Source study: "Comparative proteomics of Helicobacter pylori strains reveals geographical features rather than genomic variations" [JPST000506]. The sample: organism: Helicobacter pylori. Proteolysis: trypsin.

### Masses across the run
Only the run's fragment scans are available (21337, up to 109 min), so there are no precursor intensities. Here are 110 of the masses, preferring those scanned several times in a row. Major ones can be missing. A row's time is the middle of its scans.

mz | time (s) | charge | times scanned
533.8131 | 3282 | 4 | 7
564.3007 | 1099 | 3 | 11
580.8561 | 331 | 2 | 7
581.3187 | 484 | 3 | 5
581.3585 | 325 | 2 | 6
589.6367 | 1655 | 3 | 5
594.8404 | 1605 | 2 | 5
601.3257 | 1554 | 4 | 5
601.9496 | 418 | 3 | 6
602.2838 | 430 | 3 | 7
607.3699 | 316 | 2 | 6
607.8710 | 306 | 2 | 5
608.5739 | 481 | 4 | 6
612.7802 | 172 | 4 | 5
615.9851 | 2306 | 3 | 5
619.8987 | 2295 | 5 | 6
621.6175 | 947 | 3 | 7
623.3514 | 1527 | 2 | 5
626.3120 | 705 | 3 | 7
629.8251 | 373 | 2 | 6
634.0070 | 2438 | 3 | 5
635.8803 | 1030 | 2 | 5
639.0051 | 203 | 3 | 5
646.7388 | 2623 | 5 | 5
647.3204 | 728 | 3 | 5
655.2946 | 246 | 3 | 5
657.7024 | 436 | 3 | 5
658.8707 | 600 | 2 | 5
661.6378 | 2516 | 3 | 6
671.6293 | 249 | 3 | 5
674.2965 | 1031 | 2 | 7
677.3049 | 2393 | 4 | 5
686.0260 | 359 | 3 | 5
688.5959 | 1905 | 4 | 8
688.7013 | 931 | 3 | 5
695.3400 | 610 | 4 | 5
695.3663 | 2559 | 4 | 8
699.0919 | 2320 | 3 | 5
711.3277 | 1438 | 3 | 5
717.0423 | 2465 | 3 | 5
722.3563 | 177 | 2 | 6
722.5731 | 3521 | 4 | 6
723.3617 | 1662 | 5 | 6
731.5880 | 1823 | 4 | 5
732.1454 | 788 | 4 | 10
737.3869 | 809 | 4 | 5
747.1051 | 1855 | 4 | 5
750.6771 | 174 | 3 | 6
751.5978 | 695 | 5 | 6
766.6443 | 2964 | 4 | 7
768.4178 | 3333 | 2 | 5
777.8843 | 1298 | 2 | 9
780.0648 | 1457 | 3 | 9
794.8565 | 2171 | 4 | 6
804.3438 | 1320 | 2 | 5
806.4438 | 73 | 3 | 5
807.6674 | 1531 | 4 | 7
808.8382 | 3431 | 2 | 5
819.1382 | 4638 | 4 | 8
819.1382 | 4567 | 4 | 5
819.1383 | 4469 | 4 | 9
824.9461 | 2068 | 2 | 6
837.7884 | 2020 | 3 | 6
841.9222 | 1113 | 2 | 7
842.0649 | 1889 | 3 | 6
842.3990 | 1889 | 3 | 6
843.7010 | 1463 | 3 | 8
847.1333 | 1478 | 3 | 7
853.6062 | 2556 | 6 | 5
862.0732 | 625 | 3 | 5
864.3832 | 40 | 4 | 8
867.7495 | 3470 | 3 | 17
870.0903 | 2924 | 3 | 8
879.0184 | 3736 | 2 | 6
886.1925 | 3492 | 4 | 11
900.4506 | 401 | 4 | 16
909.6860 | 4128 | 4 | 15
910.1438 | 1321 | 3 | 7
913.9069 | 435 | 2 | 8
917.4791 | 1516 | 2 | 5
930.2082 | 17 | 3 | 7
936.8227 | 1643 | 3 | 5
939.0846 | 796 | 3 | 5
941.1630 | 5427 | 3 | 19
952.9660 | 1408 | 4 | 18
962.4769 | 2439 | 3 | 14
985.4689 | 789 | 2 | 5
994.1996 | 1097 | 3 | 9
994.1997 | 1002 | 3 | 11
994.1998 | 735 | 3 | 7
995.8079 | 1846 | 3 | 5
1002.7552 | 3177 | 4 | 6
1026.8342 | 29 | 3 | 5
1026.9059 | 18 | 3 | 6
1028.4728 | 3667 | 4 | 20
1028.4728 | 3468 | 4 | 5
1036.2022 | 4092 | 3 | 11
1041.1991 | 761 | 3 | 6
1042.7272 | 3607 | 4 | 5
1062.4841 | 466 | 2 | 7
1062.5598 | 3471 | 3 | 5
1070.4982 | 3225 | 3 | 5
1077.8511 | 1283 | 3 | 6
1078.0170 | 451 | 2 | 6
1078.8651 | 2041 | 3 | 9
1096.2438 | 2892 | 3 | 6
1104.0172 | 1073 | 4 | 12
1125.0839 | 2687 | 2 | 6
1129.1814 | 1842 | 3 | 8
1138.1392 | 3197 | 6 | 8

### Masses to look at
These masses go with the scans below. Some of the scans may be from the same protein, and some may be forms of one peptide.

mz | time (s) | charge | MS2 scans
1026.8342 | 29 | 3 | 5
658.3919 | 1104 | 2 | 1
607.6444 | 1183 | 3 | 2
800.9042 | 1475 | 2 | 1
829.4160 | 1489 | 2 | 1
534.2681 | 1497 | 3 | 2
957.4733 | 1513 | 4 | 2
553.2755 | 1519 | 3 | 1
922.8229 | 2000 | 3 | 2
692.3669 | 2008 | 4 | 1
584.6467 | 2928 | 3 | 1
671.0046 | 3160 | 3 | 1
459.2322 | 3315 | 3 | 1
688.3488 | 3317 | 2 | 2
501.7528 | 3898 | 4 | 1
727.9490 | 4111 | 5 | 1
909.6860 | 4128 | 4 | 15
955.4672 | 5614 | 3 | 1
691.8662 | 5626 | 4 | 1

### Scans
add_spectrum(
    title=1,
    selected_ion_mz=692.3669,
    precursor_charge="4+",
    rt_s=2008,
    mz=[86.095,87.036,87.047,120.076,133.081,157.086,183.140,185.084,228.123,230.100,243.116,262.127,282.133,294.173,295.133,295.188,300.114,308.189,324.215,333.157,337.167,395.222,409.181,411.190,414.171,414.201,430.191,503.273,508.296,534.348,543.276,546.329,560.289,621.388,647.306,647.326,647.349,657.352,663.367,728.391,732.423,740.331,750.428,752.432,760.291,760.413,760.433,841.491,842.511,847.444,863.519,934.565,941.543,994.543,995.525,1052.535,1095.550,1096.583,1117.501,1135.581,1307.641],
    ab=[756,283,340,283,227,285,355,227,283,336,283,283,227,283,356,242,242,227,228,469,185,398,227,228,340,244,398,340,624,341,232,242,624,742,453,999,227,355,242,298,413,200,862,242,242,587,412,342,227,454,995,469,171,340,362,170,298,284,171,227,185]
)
Best hit: SPPLLLEIANPSQTPITFSLSGGIADK (confidence 90%)
Protein: Flagellar hook protein FlgE (HGK51_04410, A0ABD7CCG7)
Explained peaks: 647.33 -> y7, 863.52 -> b8, 750.43 -> b7, 86.10 -> L/I immonium, 621.39 -> b6, 508.30 -> b5, 560.29 -> y6, 760.41 -> y8, 847.44 -> y9, 732.42 -> b7-H2O, 395.22 -> b4, 503.27 -> y5, 1095.55 -> y11, 120.08 -> F immonium, 543.28 -> y6-NH3, 308.19 -> internal-PPL

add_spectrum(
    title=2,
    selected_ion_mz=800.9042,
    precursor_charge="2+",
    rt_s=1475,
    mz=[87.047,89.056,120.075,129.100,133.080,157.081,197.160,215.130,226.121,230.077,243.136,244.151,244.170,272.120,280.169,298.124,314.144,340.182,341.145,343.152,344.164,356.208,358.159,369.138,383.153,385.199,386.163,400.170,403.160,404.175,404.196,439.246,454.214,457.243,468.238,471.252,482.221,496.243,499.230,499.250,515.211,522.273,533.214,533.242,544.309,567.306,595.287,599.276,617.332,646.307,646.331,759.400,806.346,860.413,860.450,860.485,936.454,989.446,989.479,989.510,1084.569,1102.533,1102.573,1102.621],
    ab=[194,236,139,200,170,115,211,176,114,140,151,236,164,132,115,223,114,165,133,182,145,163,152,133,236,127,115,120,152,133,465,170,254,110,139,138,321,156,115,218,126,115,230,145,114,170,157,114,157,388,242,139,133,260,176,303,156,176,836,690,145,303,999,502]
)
Best hit: GVDNLLETLLEC(+57.02)PK (confidence 99%)
Protein: a variant or close relative of 4-hydroxy-tetrahydrodipicolinate reductase (dapB, A0ABD7CC77)
Explained peaks: 1102.57 -> y9, 989.51 -> y8, 404.20 -> y3, 482.22 -> b5-NH3, 646.33 -> y5, 499.25 -> b5, 860.45 -> y7, 244.17 -> y2, 533.24 -> y4, 1084.57 -> y9-H2O, 759.40 -> y6, 471.25 -> a5, 369.14 -> b4-NH3, 272.12 -> b3, 386.16 -> b4

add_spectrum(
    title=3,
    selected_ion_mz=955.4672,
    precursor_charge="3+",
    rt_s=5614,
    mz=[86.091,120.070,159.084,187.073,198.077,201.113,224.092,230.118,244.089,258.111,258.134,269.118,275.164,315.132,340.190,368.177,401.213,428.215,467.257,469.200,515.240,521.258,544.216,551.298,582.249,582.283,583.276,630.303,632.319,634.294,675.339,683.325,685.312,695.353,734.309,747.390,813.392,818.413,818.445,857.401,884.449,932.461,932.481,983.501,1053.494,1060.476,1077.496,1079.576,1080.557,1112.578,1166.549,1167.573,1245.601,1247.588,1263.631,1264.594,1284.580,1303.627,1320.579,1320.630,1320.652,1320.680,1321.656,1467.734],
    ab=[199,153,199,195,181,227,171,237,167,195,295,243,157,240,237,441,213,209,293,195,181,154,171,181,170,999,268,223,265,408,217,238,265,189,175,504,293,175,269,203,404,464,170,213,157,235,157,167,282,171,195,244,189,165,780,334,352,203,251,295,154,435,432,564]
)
Best hit: AWGLSSTPGNVVDIFGPSFNAINEMIK (confidence 90%)
Protein: SabA N-terminal extracellular adhesion domain-containing protein (BB432_01705, A0AAX0RKH3)
Explained peaks: 1263.63 -> y11, 1467.73 -> y13, 747.39 -> y6, 818.45 -> y7, 632.32 -> y11(2+), 685.31 -> b7-H2O, 401.21 -> y7-NH3(2+), 857.40 -> b9, 1303.63 -> y12-NH3, 1245.60 -> y11-H2O, 932.48 -> y8, 1079.58 -> y9, 1053.49 -> b11-NH3, 1320.65 -> y12

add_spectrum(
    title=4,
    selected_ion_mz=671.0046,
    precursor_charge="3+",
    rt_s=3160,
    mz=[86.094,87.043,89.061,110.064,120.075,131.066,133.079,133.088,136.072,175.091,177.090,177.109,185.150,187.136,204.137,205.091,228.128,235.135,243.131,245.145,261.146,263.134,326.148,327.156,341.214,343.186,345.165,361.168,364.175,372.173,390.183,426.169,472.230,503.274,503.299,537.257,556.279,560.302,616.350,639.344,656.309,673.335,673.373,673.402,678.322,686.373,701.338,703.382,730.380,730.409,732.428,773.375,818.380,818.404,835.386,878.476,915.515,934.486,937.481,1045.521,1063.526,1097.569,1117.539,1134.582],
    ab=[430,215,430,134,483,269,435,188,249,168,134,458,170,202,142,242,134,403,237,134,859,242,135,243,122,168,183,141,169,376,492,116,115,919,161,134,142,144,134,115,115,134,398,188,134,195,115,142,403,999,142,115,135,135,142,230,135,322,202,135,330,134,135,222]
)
Best hit: YVTLQETLEGFGGILE(+57.02)GK (confidence 35%) or YVTLQETLEGFGGILEGK(+57.02) (confidence 5%)
Too few site-determining ions to place the modification firmly.
Protein: ATP synthase subunit beta (atpD, P55988), if the peptide is right
Explained peaks, taking the likeliest candidate: 730.41 -> y7, 503.27 -> y4, 86.09 -> L/I immonium, 673.37 -> y6, 1063.53 -> y10, 934.49 -> y9, 136.07 -> Y immonium, 263.13 -> b2, 1134.58 -> b10, 204.14 -> y2, 818.40 -> b7-NH3, 1045.52 -> y10-H2O, 1117.54 -> b10-NH3, 616.35 -> y5, 341.21 -> internal-GGIL, 639.34 -> y12(2+)

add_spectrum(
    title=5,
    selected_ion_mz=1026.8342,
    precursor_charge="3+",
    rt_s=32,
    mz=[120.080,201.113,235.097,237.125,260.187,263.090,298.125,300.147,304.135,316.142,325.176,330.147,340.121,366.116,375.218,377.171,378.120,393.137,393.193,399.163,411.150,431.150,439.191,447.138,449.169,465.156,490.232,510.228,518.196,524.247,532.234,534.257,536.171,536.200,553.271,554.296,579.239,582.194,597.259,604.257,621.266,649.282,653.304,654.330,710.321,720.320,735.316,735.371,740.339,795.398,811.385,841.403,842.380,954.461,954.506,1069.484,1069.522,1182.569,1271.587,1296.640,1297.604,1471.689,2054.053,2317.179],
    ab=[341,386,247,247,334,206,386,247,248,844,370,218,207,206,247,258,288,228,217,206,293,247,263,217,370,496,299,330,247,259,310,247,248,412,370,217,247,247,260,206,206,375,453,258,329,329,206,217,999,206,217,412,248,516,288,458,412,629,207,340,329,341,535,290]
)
Best hit: LSDFDAIASN(+0.98)HVSITPLNLDLTSYDDLK (confidence 60%) or LSDFDAIASNHVSITPLNLDLTSYDDLK selected as M+1 (confidence 20%)
Either deamidation, or the instrument picked a heavier isotope.
Protein: 5'-nucleotidase SurE (surE, A0AB37UYU7), if the peptide is right
Explained peaks, taking the likeliest candidate: 740.34 -> y6, 316.14 -> b3, 1182.57 -> y10, 954.46 -> y8, 465.16 -> internal-SDFD, 653.30 -> y5, 841.40 -> y7, 1069.52 -> y9, 649.28 -> b6, 1471.69 -> b14, 120.08 -> F immonium, 1296.64 -> y11, 2317.18 -> y21, 439.19 -> internal-SN(+0.98)HV, 375.22 -> y3, 340.12 -> internal-SN(+0.98)H, 1271.59 -> b12, 795.40 -> y14-H2O(2+)

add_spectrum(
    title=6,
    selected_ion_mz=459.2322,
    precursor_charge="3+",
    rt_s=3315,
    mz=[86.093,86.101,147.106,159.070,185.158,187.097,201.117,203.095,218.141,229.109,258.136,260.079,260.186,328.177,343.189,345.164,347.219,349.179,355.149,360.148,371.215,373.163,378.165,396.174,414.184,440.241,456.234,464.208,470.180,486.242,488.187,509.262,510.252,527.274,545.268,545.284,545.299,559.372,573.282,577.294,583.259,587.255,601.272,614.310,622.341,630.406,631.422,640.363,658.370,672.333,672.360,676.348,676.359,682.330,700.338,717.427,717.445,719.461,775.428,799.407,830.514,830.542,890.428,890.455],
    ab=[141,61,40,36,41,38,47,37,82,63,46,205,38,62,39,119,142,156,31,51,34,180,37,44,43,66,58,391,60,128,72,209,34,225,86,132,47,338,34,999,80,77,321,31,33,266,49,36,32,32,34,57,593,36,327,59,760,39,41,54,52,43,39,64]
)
Best hit: SGDLIDVVLDMAK (confidence 90%)
Protein: Universal stress protein HP_0031 (HP_0031, P64649)
Explained peaks: 577.29 -> y5, 676.36 -> y6, 464.21 -> y4, 700.34 -> b7, 601.27 -> b6, 260.08 -> b3, 373.16 -> b4, 349.18 -> y3, 86.09 -> L/I immonium, 486.24 -> b5, 583.26 -> b6-H2O, 890.46 -> y8, 799.41 -> b8, 201.12 -> y2-NH3, 775.43 -> y7, 682.33 -> b7-H2O, 573.28 -> a6, 355.15 -> b4-H2O
Further peaks fit a co-eluting peptide: TTLSAAISAVLSLK (3+), giving 545.28 -> b6, 559.37 -> y5, 630.41 -> y6, 658.37 -> b7, 717.45 -> y7

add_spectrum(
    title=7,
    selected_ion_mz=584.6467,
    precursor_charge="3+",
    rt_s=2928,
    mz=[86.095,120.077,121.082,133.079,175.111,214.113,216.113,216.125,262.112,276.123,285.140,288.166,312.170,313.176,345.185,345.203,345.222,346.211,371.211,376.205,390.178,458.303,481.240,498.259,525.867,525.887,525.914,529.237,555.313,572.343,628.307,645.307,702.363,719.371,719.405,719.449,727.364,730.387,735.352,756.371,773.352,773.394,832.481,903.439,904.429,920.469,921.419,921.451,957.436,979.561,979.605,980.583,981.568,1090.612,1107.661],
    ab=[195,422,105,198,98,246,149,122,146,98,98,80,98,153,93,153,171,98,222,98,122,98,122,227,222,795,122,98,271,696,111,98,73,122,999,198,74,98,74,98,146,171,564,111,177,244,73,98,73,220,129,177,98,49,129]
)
Best hit: VNVANFQFLFNLGLR (confidence 90%)
Protein: a variant or close relative of SabA N-terminal extracellular adhesion domain-containing protein (BB432_01705, A0AAX0RKH3)
Explained peaks: 719.41 -> y6, 572.34 -> y5, 832.48 -> y7, 120.08 -> F immonium, 555.31 -> y5-NH3, 214.11 -> b2, 920.47 -> b8, 498.26 -> b5, 979.56 -> y8, 86.10 -> L/I immonium, 345.22 -> y3, 773.39 -> b7, 481.24 -> b5-NH3, 628.31 -> b6-NH3, 903.44 -> b8-NH3, 121.08 -> F immonium+i, 458.30 -> y4, 756.37 -> b7-NH3, 1090.61 -> y9-NH3

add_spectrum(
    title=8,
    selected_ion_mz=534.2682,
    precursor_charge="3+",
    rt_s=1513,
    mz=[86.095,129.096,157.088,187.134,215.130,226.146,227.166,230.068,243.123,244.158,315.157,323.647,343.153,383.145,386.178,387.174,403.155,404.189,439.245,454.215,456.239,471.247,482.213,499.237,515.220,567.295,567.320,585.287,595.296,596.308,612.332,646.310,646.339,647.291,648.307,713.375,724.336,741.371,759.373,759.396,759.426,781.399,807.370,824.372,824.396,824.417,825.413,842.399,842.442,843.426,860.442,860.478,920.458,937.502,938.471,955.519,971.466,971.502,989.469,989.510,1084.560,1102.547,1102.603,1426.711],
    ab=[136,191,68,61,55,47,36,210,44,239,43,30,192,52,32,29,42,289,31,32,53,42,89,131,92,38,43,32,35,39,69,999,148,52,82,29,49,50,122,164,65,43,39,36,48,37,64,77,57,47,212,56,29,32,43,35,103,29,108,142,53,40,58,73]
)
The same neutral mass as scan 2, at another charge. Shared peaks include that scan's y3, y6, y7 and y8.
Best hit: GVDNLLETLLEC(+57.02)PK (confidence 90%)
Protein: a variant or close relative of 4-hydroxy-tetrahydrodipicolinate reductase (dapB, A0ABD7CC77)
Explained peaks: 646.31 -> y5, 404.19 -> y3, 860.44 -> y7, 759.40 -> y6, 989.51 -> y8, 86.10 -> L/I immonium, 515.22 -> y4-H2O, 482.21 -> b5-NH3, 1426.71 -> y12-H2O, 612.33 -> b6, 825.41 -> b8-NH3, 1102.60 -> y9, 842.44 -> b8, 456.24 -> internal-DNLL, 1084.56 -> y9-H2O, 741.37 -> b7, 724.34 -> b7-NH3, 843.43 -> y7-NH3, 315.16 -> y5-NH3(2+), 938.47 -> b9-NH3, 824.42 -> b8-H2O, 595.30 -> b6-NH3, 955.52 -> b9, 937.50 -> b9-H2O, 387.17 -> y3-NH3, 971.50 -> y8-H2O, 713.38 -> a7

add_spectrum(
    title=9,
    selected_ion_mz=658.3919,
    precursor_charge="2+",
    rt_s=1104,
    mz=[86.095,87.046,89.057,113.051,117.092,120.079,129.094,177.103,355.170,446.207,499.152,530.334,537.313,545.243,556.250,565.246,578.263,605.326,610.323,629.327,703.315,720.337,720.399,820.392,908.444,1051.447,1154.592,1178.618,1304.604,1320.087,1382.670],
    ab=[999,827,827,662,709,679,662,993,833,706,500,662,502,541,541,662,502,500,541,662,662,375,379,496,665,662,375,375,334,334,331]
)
Best hit: unidentified

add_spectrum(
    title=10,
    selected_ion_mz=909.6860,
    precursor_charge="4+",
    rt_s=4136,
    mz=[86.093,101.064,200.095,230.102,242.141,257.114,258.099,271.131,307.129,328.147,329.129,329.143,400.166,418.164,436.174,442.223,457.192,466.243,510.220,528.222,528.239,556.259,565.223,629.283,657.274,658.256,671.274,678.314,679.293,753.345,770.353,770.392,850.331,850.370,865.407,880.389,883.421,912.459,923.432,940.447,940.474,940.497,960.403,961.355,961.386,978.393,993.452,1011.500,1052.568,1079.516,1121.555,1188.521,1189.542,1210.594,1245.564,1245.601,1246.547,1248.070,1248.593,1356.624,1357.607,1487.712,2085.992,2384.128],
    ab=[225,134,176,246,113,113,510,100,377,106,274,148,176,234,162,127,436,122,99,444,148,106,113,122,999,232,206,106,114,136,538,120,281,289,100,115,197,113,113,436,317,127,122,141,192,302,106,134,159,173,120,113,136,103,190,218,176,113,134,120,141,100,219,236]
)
Best hit: AEAQAEILNLAKQVANNFHSIQGPIQGDLEEC(+57.02)K (confidence 60%)
Protein: a variant or close relative of SabA N-terminal extracellular adhesion domain-containing protein (BB432_01705, A0AAX0RKH3), if the peptide is right
Explained peaks: 940.47 -> b9, 850.37 -> y7, 2384.13 -> y21, 2085.99 -> y18, 961.39 -> y8-NH3, 1245.56 -> y11, 960.40 -> y8-H2O, 1356.62 -> y12-NH3, 565.22 -> y4, 923.43 -> b9-NH3, 678.31 -> y5

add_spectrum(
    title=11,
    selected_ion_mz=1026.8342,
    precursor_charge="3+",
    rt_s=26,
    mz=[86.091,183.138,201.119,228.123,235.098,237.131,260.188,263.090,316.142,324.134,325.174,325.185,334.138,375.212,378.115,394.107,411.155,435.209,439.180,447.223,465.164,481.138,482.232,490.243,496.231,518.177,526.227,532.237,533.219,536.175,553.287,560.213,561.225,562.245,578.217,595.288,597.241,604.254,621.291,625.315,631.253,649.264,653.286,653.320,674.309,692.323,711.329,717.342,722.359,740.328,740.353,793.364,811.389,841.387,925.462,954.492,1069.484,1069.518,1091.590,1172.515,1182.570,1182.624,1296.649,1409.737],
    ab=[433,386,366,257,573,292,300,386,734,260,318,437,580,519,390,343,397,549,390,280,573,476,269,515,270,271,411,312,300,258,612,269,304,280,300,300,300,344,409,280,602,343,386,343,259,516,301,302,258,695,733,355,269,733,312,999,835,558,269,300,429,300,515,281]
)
Best hit: LSDFDAIASNHVSITPLNLDLTSYDDLK selected as M+1 (confidence 70%) or LSDFDAIASN(+0.98)HVSITPLNLDLTSYDDLK (confidence 15%)
Either deamidation, or the instrument picked a heavier isotope.
Protein: 5'-nucleotidase SurE (surE, A0AB37UYU7)
Explained peaks, taking the likeliest candidate: 954.49 -> y8, 740.35 -> y6, 841.39 -> y7, 1069.52 -> y9, 490.24 -> y4, 1296.65 -> y11, 1182.57 -> y10, 653.32 -> y5, 1409.74 -> y12

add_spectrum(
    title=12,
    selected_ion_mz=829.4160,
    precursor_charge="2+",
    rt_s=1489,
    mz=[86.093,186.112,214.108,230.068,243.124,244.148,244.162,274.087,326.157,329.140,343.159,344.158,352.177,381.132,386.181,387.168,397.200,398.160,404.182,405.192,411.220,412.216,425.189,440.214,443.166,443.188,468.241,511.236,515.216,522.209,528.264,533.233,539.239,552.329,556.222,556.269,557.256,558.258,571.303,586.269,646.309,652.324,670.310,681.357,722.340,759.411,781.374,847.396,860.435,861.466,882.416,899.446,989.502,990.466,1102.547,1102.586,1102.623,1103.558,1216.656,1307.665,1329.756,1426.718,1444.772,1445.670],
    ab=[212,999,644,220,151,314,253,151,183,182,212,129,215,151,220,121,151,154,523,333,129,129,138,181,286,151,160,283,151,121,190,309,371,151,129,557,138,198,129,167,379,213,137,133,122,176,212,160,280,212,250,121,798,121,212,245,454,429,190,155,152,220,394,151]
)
Against scan 2, the neutral mass is about 57.02 Da heavier. The peaks in common include scan 2's y2, y4, y6, y8 and y9. Shifted by that mass: that scan's b3 to 329.14, b4 to 443.19, b5 to 556.27.
Best hit: (+57.02)-GVDNLLETLLEC(+57.02)PK (confidence 70%)
Protein: a variant or close relative of 4-hydroxy-tetrahydrodipicolinate reductase (dapB, A0ABD7CC77), if the peptide is right
Explained peaks: 989.50 -> y8, 556.27 -> b5, 539.24 -> b5-NH3, 533.23 -> y4, 244.16 -> y2, 882.42 -> b8-NH3, 1102.59 -> y9, 1426.72 -> y12-H2O, 652.32 -> b6-NH3, 781.37 -> b7-NH3, 343.16 -> internal-DNL, 329.14 -> b3, 759.41 -> y6, 443.19 -> b4, 387.17 -> y3-NH3, 899.45 -> b8

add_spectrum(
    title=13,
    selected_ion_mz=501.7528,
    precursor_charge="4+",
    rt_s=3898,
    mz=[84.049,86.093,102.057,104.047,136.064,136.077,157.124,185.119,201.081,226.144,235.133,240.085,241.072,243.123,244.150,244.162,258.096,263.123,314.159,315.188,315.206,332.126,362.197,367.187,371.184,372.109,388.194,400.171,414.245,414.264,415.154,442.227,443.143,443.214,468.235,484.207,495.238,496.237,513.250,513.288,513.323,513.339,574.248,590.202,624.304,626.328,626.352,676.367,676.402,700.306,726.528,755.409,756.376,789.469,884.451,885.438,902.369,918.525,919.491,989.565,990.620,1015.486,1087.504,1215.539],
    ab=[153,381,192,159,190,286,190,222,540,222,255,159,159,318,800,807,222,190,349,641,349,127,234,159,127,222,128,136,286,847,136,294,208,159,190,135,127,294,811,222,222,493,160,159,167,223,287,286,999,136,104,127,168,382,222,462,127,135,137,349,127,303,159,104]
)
Best hit: ALEQALEEMAEIYVVAPK (confidence 99%)
Protein: 5'-nucleotidase SurE (surE, A0AB37UYU7)
Explained peaks: 676.40 -> y6, 414.26 -> y4, 244.16 -> y2, 513.34 -> y5, 315.21 -> y3, 989.57 -> y9, 1015.49 -> b9, 442.23 -> b4, 496.24 -> b5-NH3, 626.35 -> b6, 136.08 -> Y immonium, 884.45 -> b8, 443.21 -> internal-ALEE, 918.53 -> y8, 332.13 -> internal-EMA, 1215.54 -> b11

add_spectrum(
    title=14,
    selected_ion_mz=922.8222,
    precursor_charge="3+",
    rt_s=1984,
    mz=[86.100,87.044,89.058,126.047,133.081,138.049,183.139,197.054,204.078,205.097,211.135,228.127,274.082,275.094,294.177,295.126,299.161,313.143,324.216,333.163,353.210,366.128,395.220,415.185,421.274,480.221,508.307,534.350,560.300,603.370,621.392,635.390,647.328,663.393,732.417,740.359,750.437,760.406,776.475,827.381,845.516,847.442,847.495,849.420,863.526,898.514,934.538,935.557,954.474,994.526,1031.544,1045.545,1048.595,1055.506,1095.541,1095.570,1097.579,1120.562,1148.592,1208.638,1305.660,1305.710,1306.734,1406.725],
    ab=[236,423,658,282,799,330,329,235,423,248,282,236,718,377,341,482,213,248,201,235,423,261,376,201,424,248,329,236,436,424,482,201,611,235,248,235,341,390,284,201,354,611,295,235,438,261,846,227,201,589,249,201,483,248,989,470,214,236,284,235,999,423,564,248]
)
The same neutral mass as scan 1, at another charge and at about the same time. Recurring here: scan 1's b6, b7, b8, y6, y7, y8, y9 and y11.
Best hit: SPPLLLEIANPSQTPITFSLSGGIADK (confidence 99%)
Protein: Flagellar hook protein FlgE (HGK51_04410, A0ABD7CCG7)
Explained peaks: 934.54 -> b9, 647.33 -> y7, 847.44 -> y9, 994.53 -> y10, 1048.60 -> b10, 621.39 -> b6, 1095.57 -> y11, 863.53 -> b8, 560.30 -> y6, 421.27 -> internal-PPLL, 603.37 -> b6-H2O, 1305.71 -> y13, 760.41 -> y8, 395.22 -> b4, 845.52 -> b8-H2O, 750.44 -> b7, 508.31 -> b5, 732.42 -> b7-H2O, 1406.73 -> y14, 1208.64 -> y12

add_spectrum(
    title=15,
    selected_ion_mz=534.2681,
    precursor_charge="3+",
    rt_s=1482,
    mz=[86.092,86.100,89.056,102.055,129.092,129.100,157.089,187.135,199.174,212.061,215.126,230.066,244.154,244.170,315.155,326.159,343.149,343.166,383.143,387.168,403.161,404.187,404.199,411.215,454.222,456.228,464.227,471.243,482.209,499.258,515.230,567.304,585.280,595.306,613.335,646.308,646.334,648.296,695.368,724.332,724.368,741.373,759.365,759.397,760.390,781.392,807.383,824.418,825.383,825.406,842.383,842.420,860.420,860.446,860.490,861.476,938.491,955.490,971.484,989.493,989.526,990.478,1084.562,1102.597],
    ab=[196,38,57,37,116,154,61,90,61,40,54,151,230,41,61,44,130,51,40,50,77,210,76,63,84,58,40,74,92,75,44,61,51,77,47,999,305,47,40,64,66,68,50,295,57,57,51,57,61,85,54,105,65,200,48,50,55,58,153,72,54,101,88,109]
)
Same precursor as scan 8. The peaks in common include that scan's b7, y3, y6, y7, y8 and y9.
Best hit: GVDNLLETLLEC(+57.02)PK (confidence 99%)
Protein: a variant or close relative of 4-hydroxy-tetrahydrodipicolinate reductase (dapB, A0ABD7CC77)
Explained peaks: 646.33 -> y5, 759.40 -> y6, 860.45 -> y7, 129.10 -> a2, 971.48 -> y8-H2O, 1102.60 -> y9, 842.42 -> b8, 1084.56 -> y9-H2O, 825.41 -> b8-NH3, 403.16 -> internal-LEC(+57.02), 595.31 -> b6-NH3, 404.20 -> y3, 499.26 -> b5, 989.49 -> y8, 741.37 -> b7, 315.16 -> y5-NH3(2+), 955.49 -> b9, 824.42 -> b8-H2O, 938.49 -> b9-NH3, 387.17 -> y3-NH3, 515.23 -> y4-H2O, 244.17 -> y2, 102.06 -> E immonium

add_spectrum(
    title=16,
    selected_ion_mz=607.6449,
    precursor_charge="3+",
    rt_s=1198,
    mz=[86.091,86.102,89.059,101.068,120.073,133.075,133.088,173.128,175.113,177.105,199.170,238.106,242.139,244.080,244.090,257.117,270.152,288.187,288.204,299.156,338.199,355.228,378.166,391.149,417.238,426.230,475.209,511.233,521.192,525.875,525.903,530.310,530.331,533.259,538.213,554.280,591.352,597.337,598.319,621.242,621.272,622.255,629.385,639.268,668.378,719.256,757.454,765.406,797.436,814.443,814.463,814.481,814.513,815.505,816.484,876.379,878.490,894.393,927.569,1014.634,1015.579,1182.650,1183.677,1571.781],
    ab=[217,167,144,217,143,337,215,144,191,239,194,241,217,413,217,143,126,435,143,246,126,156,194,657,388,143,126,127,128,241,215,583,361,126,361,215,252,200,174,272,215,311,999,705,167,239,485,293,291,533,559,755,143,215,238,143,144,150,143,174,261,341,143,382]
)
Best hit: (+57.02)-ADFFTPASLGQVLEIR (confidence 45%) or AD(+57.02)FFTPASLGQVLEIR (confidence 20%)
Too few site-determining ions to place the modification firmly.
Protein: Acyl-CoA thioesterase YbgC (ybgC, P94842), if the peptide is right
Explained peaks, taking the likeliest candidate: 814.48 -> y7, 639.27 -> b5, 757.45 -> y6, 417.24 -> y3, 530.33 -> y4, 797.44 -> y7-NH3, 244.09 -> b2, 621.27 -> b5-H2O, 894.39 -> b8, 288.20 -> y2, 426.23 -> internal-PASLG, 876.38 -> b8-H2O, 927.57 -> y8

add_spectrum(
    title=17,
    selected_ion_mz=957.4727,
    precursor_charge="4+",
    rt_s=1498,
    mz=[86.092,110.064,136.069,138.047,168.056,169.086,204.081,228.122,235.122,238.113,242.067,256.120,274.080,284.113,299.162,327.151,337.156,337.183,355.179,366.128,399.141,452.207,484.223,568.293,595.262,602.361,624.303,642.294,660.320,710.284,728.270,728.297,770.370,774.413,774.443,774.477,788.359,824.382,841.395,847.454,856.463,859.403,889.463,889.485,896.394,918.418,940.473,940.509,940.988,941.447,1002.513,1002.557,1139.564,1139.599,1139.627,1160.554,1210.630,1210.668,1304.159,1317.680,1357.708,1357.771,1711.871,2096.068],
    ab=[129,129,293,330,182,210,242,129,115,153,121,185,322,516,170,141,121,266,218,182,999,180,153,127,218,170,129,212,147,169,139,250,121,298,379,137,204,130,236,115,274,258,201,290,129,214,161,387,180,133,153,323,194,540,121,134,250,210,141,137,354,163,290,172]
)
Best hit: N(+0.98)GSITSVQAVYVPADDLTDPAPASVFAHLDATTVLNR (confidence 80%)
Protein: ATP synthase subunit beta (atpD, P55988), if the peptide is right
Explained peaks: 940.51 -> y18(2+), 774.44 -> y7, 1357.71 -> y12, 1002.56 -> y9, 856.46 -> y16(2+), 859.40 -> b9, 841.40 -> b9-H2O, 1210.67 -> y11, 889.46 -> y8, 2096.07 -> y20, 602.36 -> y5, 940.47 -> b10-H2O, 660.32 -> b7, 1304.16 -> y25(2+), 1317.68 -> b13, 941.45 -> b10-NH3, 770.37 -> b8-H2O, 1139.63 -> y10, 847.45 -> y16-H2O(2+)

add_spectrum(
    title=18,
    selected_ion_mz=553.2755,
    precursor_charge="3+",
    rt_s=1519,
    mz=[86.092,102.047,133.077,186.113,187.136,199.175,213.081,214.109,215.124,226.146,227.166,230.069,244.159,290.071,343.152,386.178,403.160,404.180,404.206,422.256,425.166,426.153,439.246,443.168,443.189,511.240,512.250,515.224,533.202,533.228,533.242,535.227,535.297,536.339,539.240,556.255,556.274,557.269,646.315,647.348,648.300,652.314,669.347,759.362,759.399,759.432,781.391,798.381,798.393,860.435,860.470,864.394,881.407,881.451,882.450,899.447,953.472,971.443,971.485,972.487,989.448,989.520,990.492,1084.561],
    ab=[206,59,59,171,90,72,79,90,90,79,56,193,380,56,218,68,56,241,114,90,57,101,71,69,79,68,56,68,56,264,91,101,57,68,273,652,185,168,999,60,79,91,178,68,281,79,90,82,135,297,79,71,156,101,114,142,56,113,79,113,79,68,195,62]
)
Against scan 2, this peptide measures about 57.01 Da heavier. Recurring here: scan 2's y4, y6 and y7. Shifted by that mass: that scan's b5 to 556.27.
Best hit: (+57.02)-GVDNLLETLLEC(+57.02)PK (confidence 65%) or GVD(+57.02)NLLETLLEC(+57.02)PK (confidence 5%)
Too few site-determining ions to place the modification firmly.
Protein: a variant or close relative of 4-hydroxy-tetrahydrodipicolinate reductase (dapB, A0ABD7CC77), if the peptide is right
Explained peaks, taking the likeliest candidate: 646.32 -> y5, 759.40 -> y6, 539.24 -> b5-NH3, 556.27 -> b5, 669.35 -> b6, 899.45 -> b8, 798.39 -> b7, 882.45 -> b8-H2O+i, 972.49 -> y8-NH3, 881.45 -> b8-H2O, 533.24 -> y4, 971.49 -> y8-H2O, 443.19 -> b4, 860.47 -> y7, 515.22 -> y4-H2O, 1084.56 -> y9-H2O

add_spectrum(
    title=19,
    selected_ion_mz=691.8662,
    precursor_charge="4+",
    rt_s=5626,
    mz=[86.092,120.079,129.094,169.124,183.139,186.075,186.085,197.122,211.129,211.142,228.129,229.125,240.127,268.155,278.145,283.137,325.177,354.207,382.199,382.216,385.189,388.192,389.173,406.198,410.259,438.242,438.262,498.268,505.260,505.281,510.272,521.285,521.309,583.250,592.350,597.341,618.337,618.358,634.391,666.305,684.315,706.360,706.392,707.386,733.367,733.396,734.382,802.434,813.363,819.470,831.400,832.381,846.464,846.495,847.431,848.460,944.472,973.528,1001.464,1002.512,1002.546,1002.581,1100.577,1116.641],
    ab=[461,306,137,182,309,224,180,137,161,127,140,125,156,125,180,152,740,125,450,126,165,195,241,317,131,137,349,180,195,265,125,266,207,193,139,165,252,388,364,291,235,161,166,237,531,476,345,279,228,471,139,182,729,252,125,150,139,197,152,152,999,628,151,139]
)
Best hit: ANPVPINIPIGAEDTFIGVIDLVQMK (confidence 90%)
Protein: Elongation factor G (fusA, P56002)
Explained peaks: 846.46 -> y7, 1002.58 -> y9, 733.40 -> y6, 819.47 -> b8, 618.36 -> y5, 634.39 -> internal-PVPINI, 120.08 -> F immonium, 802.43 -> b8-NH3, 505.28 -> y4, 521.31 -> internal-PVPIN, 973.53 -> y18(2+), 186.09 -> b2, 706.39 -> b7, 283.14 -> b3, 592.35 -> b6, 382.22 -> b4

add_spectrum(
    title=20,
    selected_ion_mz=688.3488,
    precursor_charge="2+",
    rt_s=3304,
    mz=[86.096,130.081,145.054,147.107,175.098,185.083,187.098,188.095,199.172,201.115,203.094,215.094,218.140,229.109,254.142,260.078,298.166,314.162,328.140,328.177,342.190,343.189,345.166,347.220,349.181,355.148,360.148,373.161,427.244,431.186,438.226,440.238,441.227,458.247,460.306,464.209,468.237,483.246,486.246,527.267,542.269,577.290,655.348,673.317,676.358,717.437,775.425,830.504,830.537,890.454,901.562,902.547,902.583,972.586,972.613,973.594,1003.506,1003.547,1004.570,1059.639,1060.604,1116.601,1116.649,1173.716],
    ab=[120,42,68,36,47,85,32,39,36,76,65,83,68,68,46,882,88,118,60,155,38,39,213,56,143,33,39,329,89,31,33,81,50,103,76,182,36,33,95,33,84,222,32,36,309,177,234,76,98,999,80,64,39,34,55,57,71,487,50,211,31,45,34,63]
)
The same neutral mass as scan 6, at another charge and at about the same time. Shared peaks include scan 6's b4, b5, y3, y4, y5, y6, y7 and y8.
Best hit: SGDLIDVVLDMAK (confidence 99%)
Protein: Universal stress protein HP_0031 (HP_0031, P64649)
Explained peaks: 890.45 -> y8, 1003.55 -> y9, 373.16 -> b4, 676.36 -> y6, 775.43 -> y7, 577.29 -> y5, 464.21 -> y4, 349.18 -> y3, 86.10 -> L/I immonium, 486.25 -> b5, 1116.60 -> y10, 468.24 -> b5-H2O, 355.15 -> b4-H2O, 431.19 -> internal-LDMA
Further peaks fit a co-eluting peptide: TTLSAAISAVLSLK (2+), giving 460.31 -> y4, 717.44 -> y7, 901.56 -> y9, 972.59 -> y10

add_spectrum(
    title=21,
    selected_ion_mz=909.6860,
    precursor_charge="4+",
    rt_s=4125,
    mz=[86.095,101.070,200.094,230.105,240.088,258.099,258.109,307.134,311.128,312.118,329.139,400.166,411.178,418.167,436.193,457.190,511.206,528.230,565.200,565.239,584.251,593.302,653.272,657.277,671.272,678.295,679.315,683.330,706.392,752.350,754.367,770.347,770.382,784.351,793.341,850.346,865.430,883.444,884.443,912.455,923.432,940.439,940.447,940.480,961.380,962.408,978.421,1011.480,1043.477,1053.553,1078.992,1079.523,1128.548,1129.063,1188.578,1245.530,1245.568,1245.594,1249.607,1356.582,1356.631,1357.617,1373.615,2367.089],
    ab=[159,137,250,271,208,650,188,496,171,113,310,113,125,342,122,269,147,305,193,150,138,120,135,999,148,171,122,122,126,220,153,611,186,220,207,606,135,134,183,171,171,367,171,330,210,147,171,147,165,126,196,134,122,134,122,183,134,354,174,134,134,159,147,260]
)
Best hit: AEAQAEILNLAKQVANNFHSIQGPIQGDLEEC(+57.02)K (confidence 90%)
Protein: a variant or close relative of SabA N-terminal extracellular adhesion domain-containing protein (BB432_01705, A0AAX0RKH3)
Explained peaks: 850.35 -> y7, 418.17 -> y3-H2O, 940.48 -> b9, 2367.09 -> y21-NH3, 961.38 -> y8-NH3, 793.34 -> y6, 1078.99 -> y19(2+), 923.43 -> b9-NH3, 978.42 -> y8, 1043.48 -> y18(2+), 86.10 -> L/I immonium, 565.24 -> y4, 1373.62 -> y12, 101.07 -> Q immonium, 1245.57 -> y11, 1356.63 -> y12-NH3, 1053.55 -> b10, 436.19 -> y3, 1128.55 -> y20(2+), 1188.58 -> y10

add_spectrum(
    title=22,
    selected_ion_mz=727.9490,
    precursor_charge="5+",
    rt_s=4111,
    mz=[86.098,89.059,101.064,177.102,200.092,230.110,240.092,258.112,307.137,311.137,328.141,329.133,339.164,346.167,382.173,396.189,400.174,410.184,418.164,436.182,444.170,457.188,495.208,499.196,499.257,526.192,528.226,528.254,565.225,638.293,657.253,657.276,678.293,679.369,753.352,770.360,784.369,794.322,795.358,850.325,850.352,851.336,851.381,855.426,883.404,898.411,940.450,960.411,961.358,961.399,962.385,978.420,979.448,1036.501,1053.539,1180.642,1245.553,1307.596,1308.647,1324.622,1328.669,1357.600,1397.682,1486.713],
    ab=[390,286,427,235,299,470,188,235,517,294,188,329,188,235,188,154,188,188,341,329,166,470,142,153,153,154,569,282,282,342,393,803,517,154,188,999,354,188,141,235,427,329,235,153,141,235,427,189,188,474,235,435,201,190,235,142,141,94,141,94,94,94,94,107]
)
Best hit: (+57.02)-AEAQAEILGLAQQVANNFHSIQGPIQGDLEEC(+57.02)K (confidence 25%) or AE(+57.02)AQAEILGLAQQVANNFHSIQGPIQGDLEEC(+57.02)K (confidence 5%) or AEAQAE(+57.02)ILGLAQQVANNFHSIQGPIQGDLEEC(+57.02)K (confidence 5%)
Too few site-determining ions to place the modification firmly.
Protein: a variant or close relative of SabA N-terminal extracellular adhesion domain-containing protein (BB432_01705, A0AAX0RKH3), if the peptide is right
Explained peaks, taking the likeliest candidate: 770.36 -> b7, 657.28 -> b6, 307.14 -> y2, 961.40 -> y8-NH3, 230.11 -> a2, 978.42 -> y8, 850.35 -> y7, 940.45 -> b9, 86.10 -> L/I immonium, 418.16 -> y3-H2O, 436.18 -> y3, 311.14 -> b3-H2O, 565.23 -> y4, 1053.54 -> b10, 960.41 -> y8-H2O, 240.09 -> b2-H2O, 1245.55 -> y11, 1486.71 -> y13

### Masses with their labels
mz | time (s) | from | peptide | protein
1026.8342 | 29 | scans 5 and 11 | LSDFDAIASNHVSITPLNLDLTSYDDLK selected as M+1 (uncertain) | surE
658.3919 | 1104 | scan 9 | no label | -
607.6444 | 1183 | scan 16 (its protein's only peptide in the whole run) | (+57.02)-ADFFTPASLGQVLEIR (only a guess) | ybgC, if the peptide is right (rests on one peptide)
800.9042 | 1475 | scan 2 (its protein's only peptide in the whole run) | GVDNLLETLLEC(+57.02)PK | a variant or close relative of dapB (rests on one peptide)
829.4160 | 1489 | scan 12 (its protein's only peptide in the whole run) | (+57.02)-GVDNLLETLLEC(+57.02)PK (uncertain) | a variant or close relative of dapB, if the peptide is right (rests on one peptide)
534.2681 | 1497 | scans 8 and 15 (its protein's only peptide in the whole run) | GVDNLLETLLEC(+57.02)PK | a variant or close relative of dapB (rests on one peptide)
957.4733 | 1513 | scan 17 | N(+0.98)GSITSVQAVYVPADDLTDPAPASVFAHLDATTVLNR (uncertain) | atpD, if the peptide is right
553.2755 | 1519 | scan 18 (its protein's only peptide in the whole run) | (+57.02)-GVDNLLETLLEC(+57.02)PK (uncertain) | a variant or close relative of dapB, if the peptide is right (rests on one peptide)
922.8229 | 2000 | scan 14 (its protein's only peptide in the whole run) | SPPLLLEIANPSQTPITFSLSGGIADK | Flagellar hook protein FlgE (A0ABD7CCG7) (rests on one peptide)
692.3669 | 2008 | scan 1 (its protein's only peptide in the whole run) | SPPLLLEIANPSQTPITFSLSGGIADK | Flagellar hook protein FlgE (A0ABD7CCG7) (rests on one peptide)
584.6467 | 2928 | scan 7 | VNVANFQFLFNLGLR | a variant or close relative of SabA N-terminal extracellular adhesion domain-containing protein (A0AAX0RKH3)
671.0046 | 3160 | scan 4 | YVTLQETLEGFGGILE(+57.02)GK (only a guess) | atpD, if the peptide is right
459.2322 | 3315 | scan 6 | SGDLIDVVLDMAK | HP_0031
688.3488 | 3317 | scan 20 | SGDLIDVVLDMAK | HP_0031
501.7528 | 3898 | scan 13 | ALEQALEEMAEIYVVAPK | surE
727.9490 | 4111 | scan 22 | (+57.02)-AEAQAEILGLAQQVANNFHSIQGPIQGDLEEC(+57.02)K (only a guess) | a variant or close relative of SabA N-terminal extracellular adhesion domain-containing protein (A0AAX0RKH3), if the peptide is right
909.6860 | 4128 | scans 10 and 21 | AEAQAEILNLAKQVANNFHSIQGPIQGDLEEC(+57.02)K | a variant or close relative of SabA N-terminal extracellular adhesion domain-containing protein (A0AAX0RKH3)
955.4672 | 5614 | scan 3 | AWGLSSTPGNVVDIFGPSFNAINEMIK | SabA N-terminal extracellular adhesion domain-containing protein (A0AAX0RKH3)
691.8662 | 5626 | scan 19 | ANPVPINIPIGAEDTFIGVIDLVQMK | fusA

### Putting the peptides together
- Scans 3, 7 and 21: 3 peptides of SabA N-terminal extracellular adhesion domain-containing protein (BB432_01705, A0AAX0RKH3) or of its close relatives. Scans 10 and 22 may belong here too.
- Scans 11 and 13: 2 peptides of 5'-nucleotidase SurE (surE, A0AB37UYU7). These scans cover residues 19-36 and 229-256 of its 267 residues. Scan 5 may belong here too.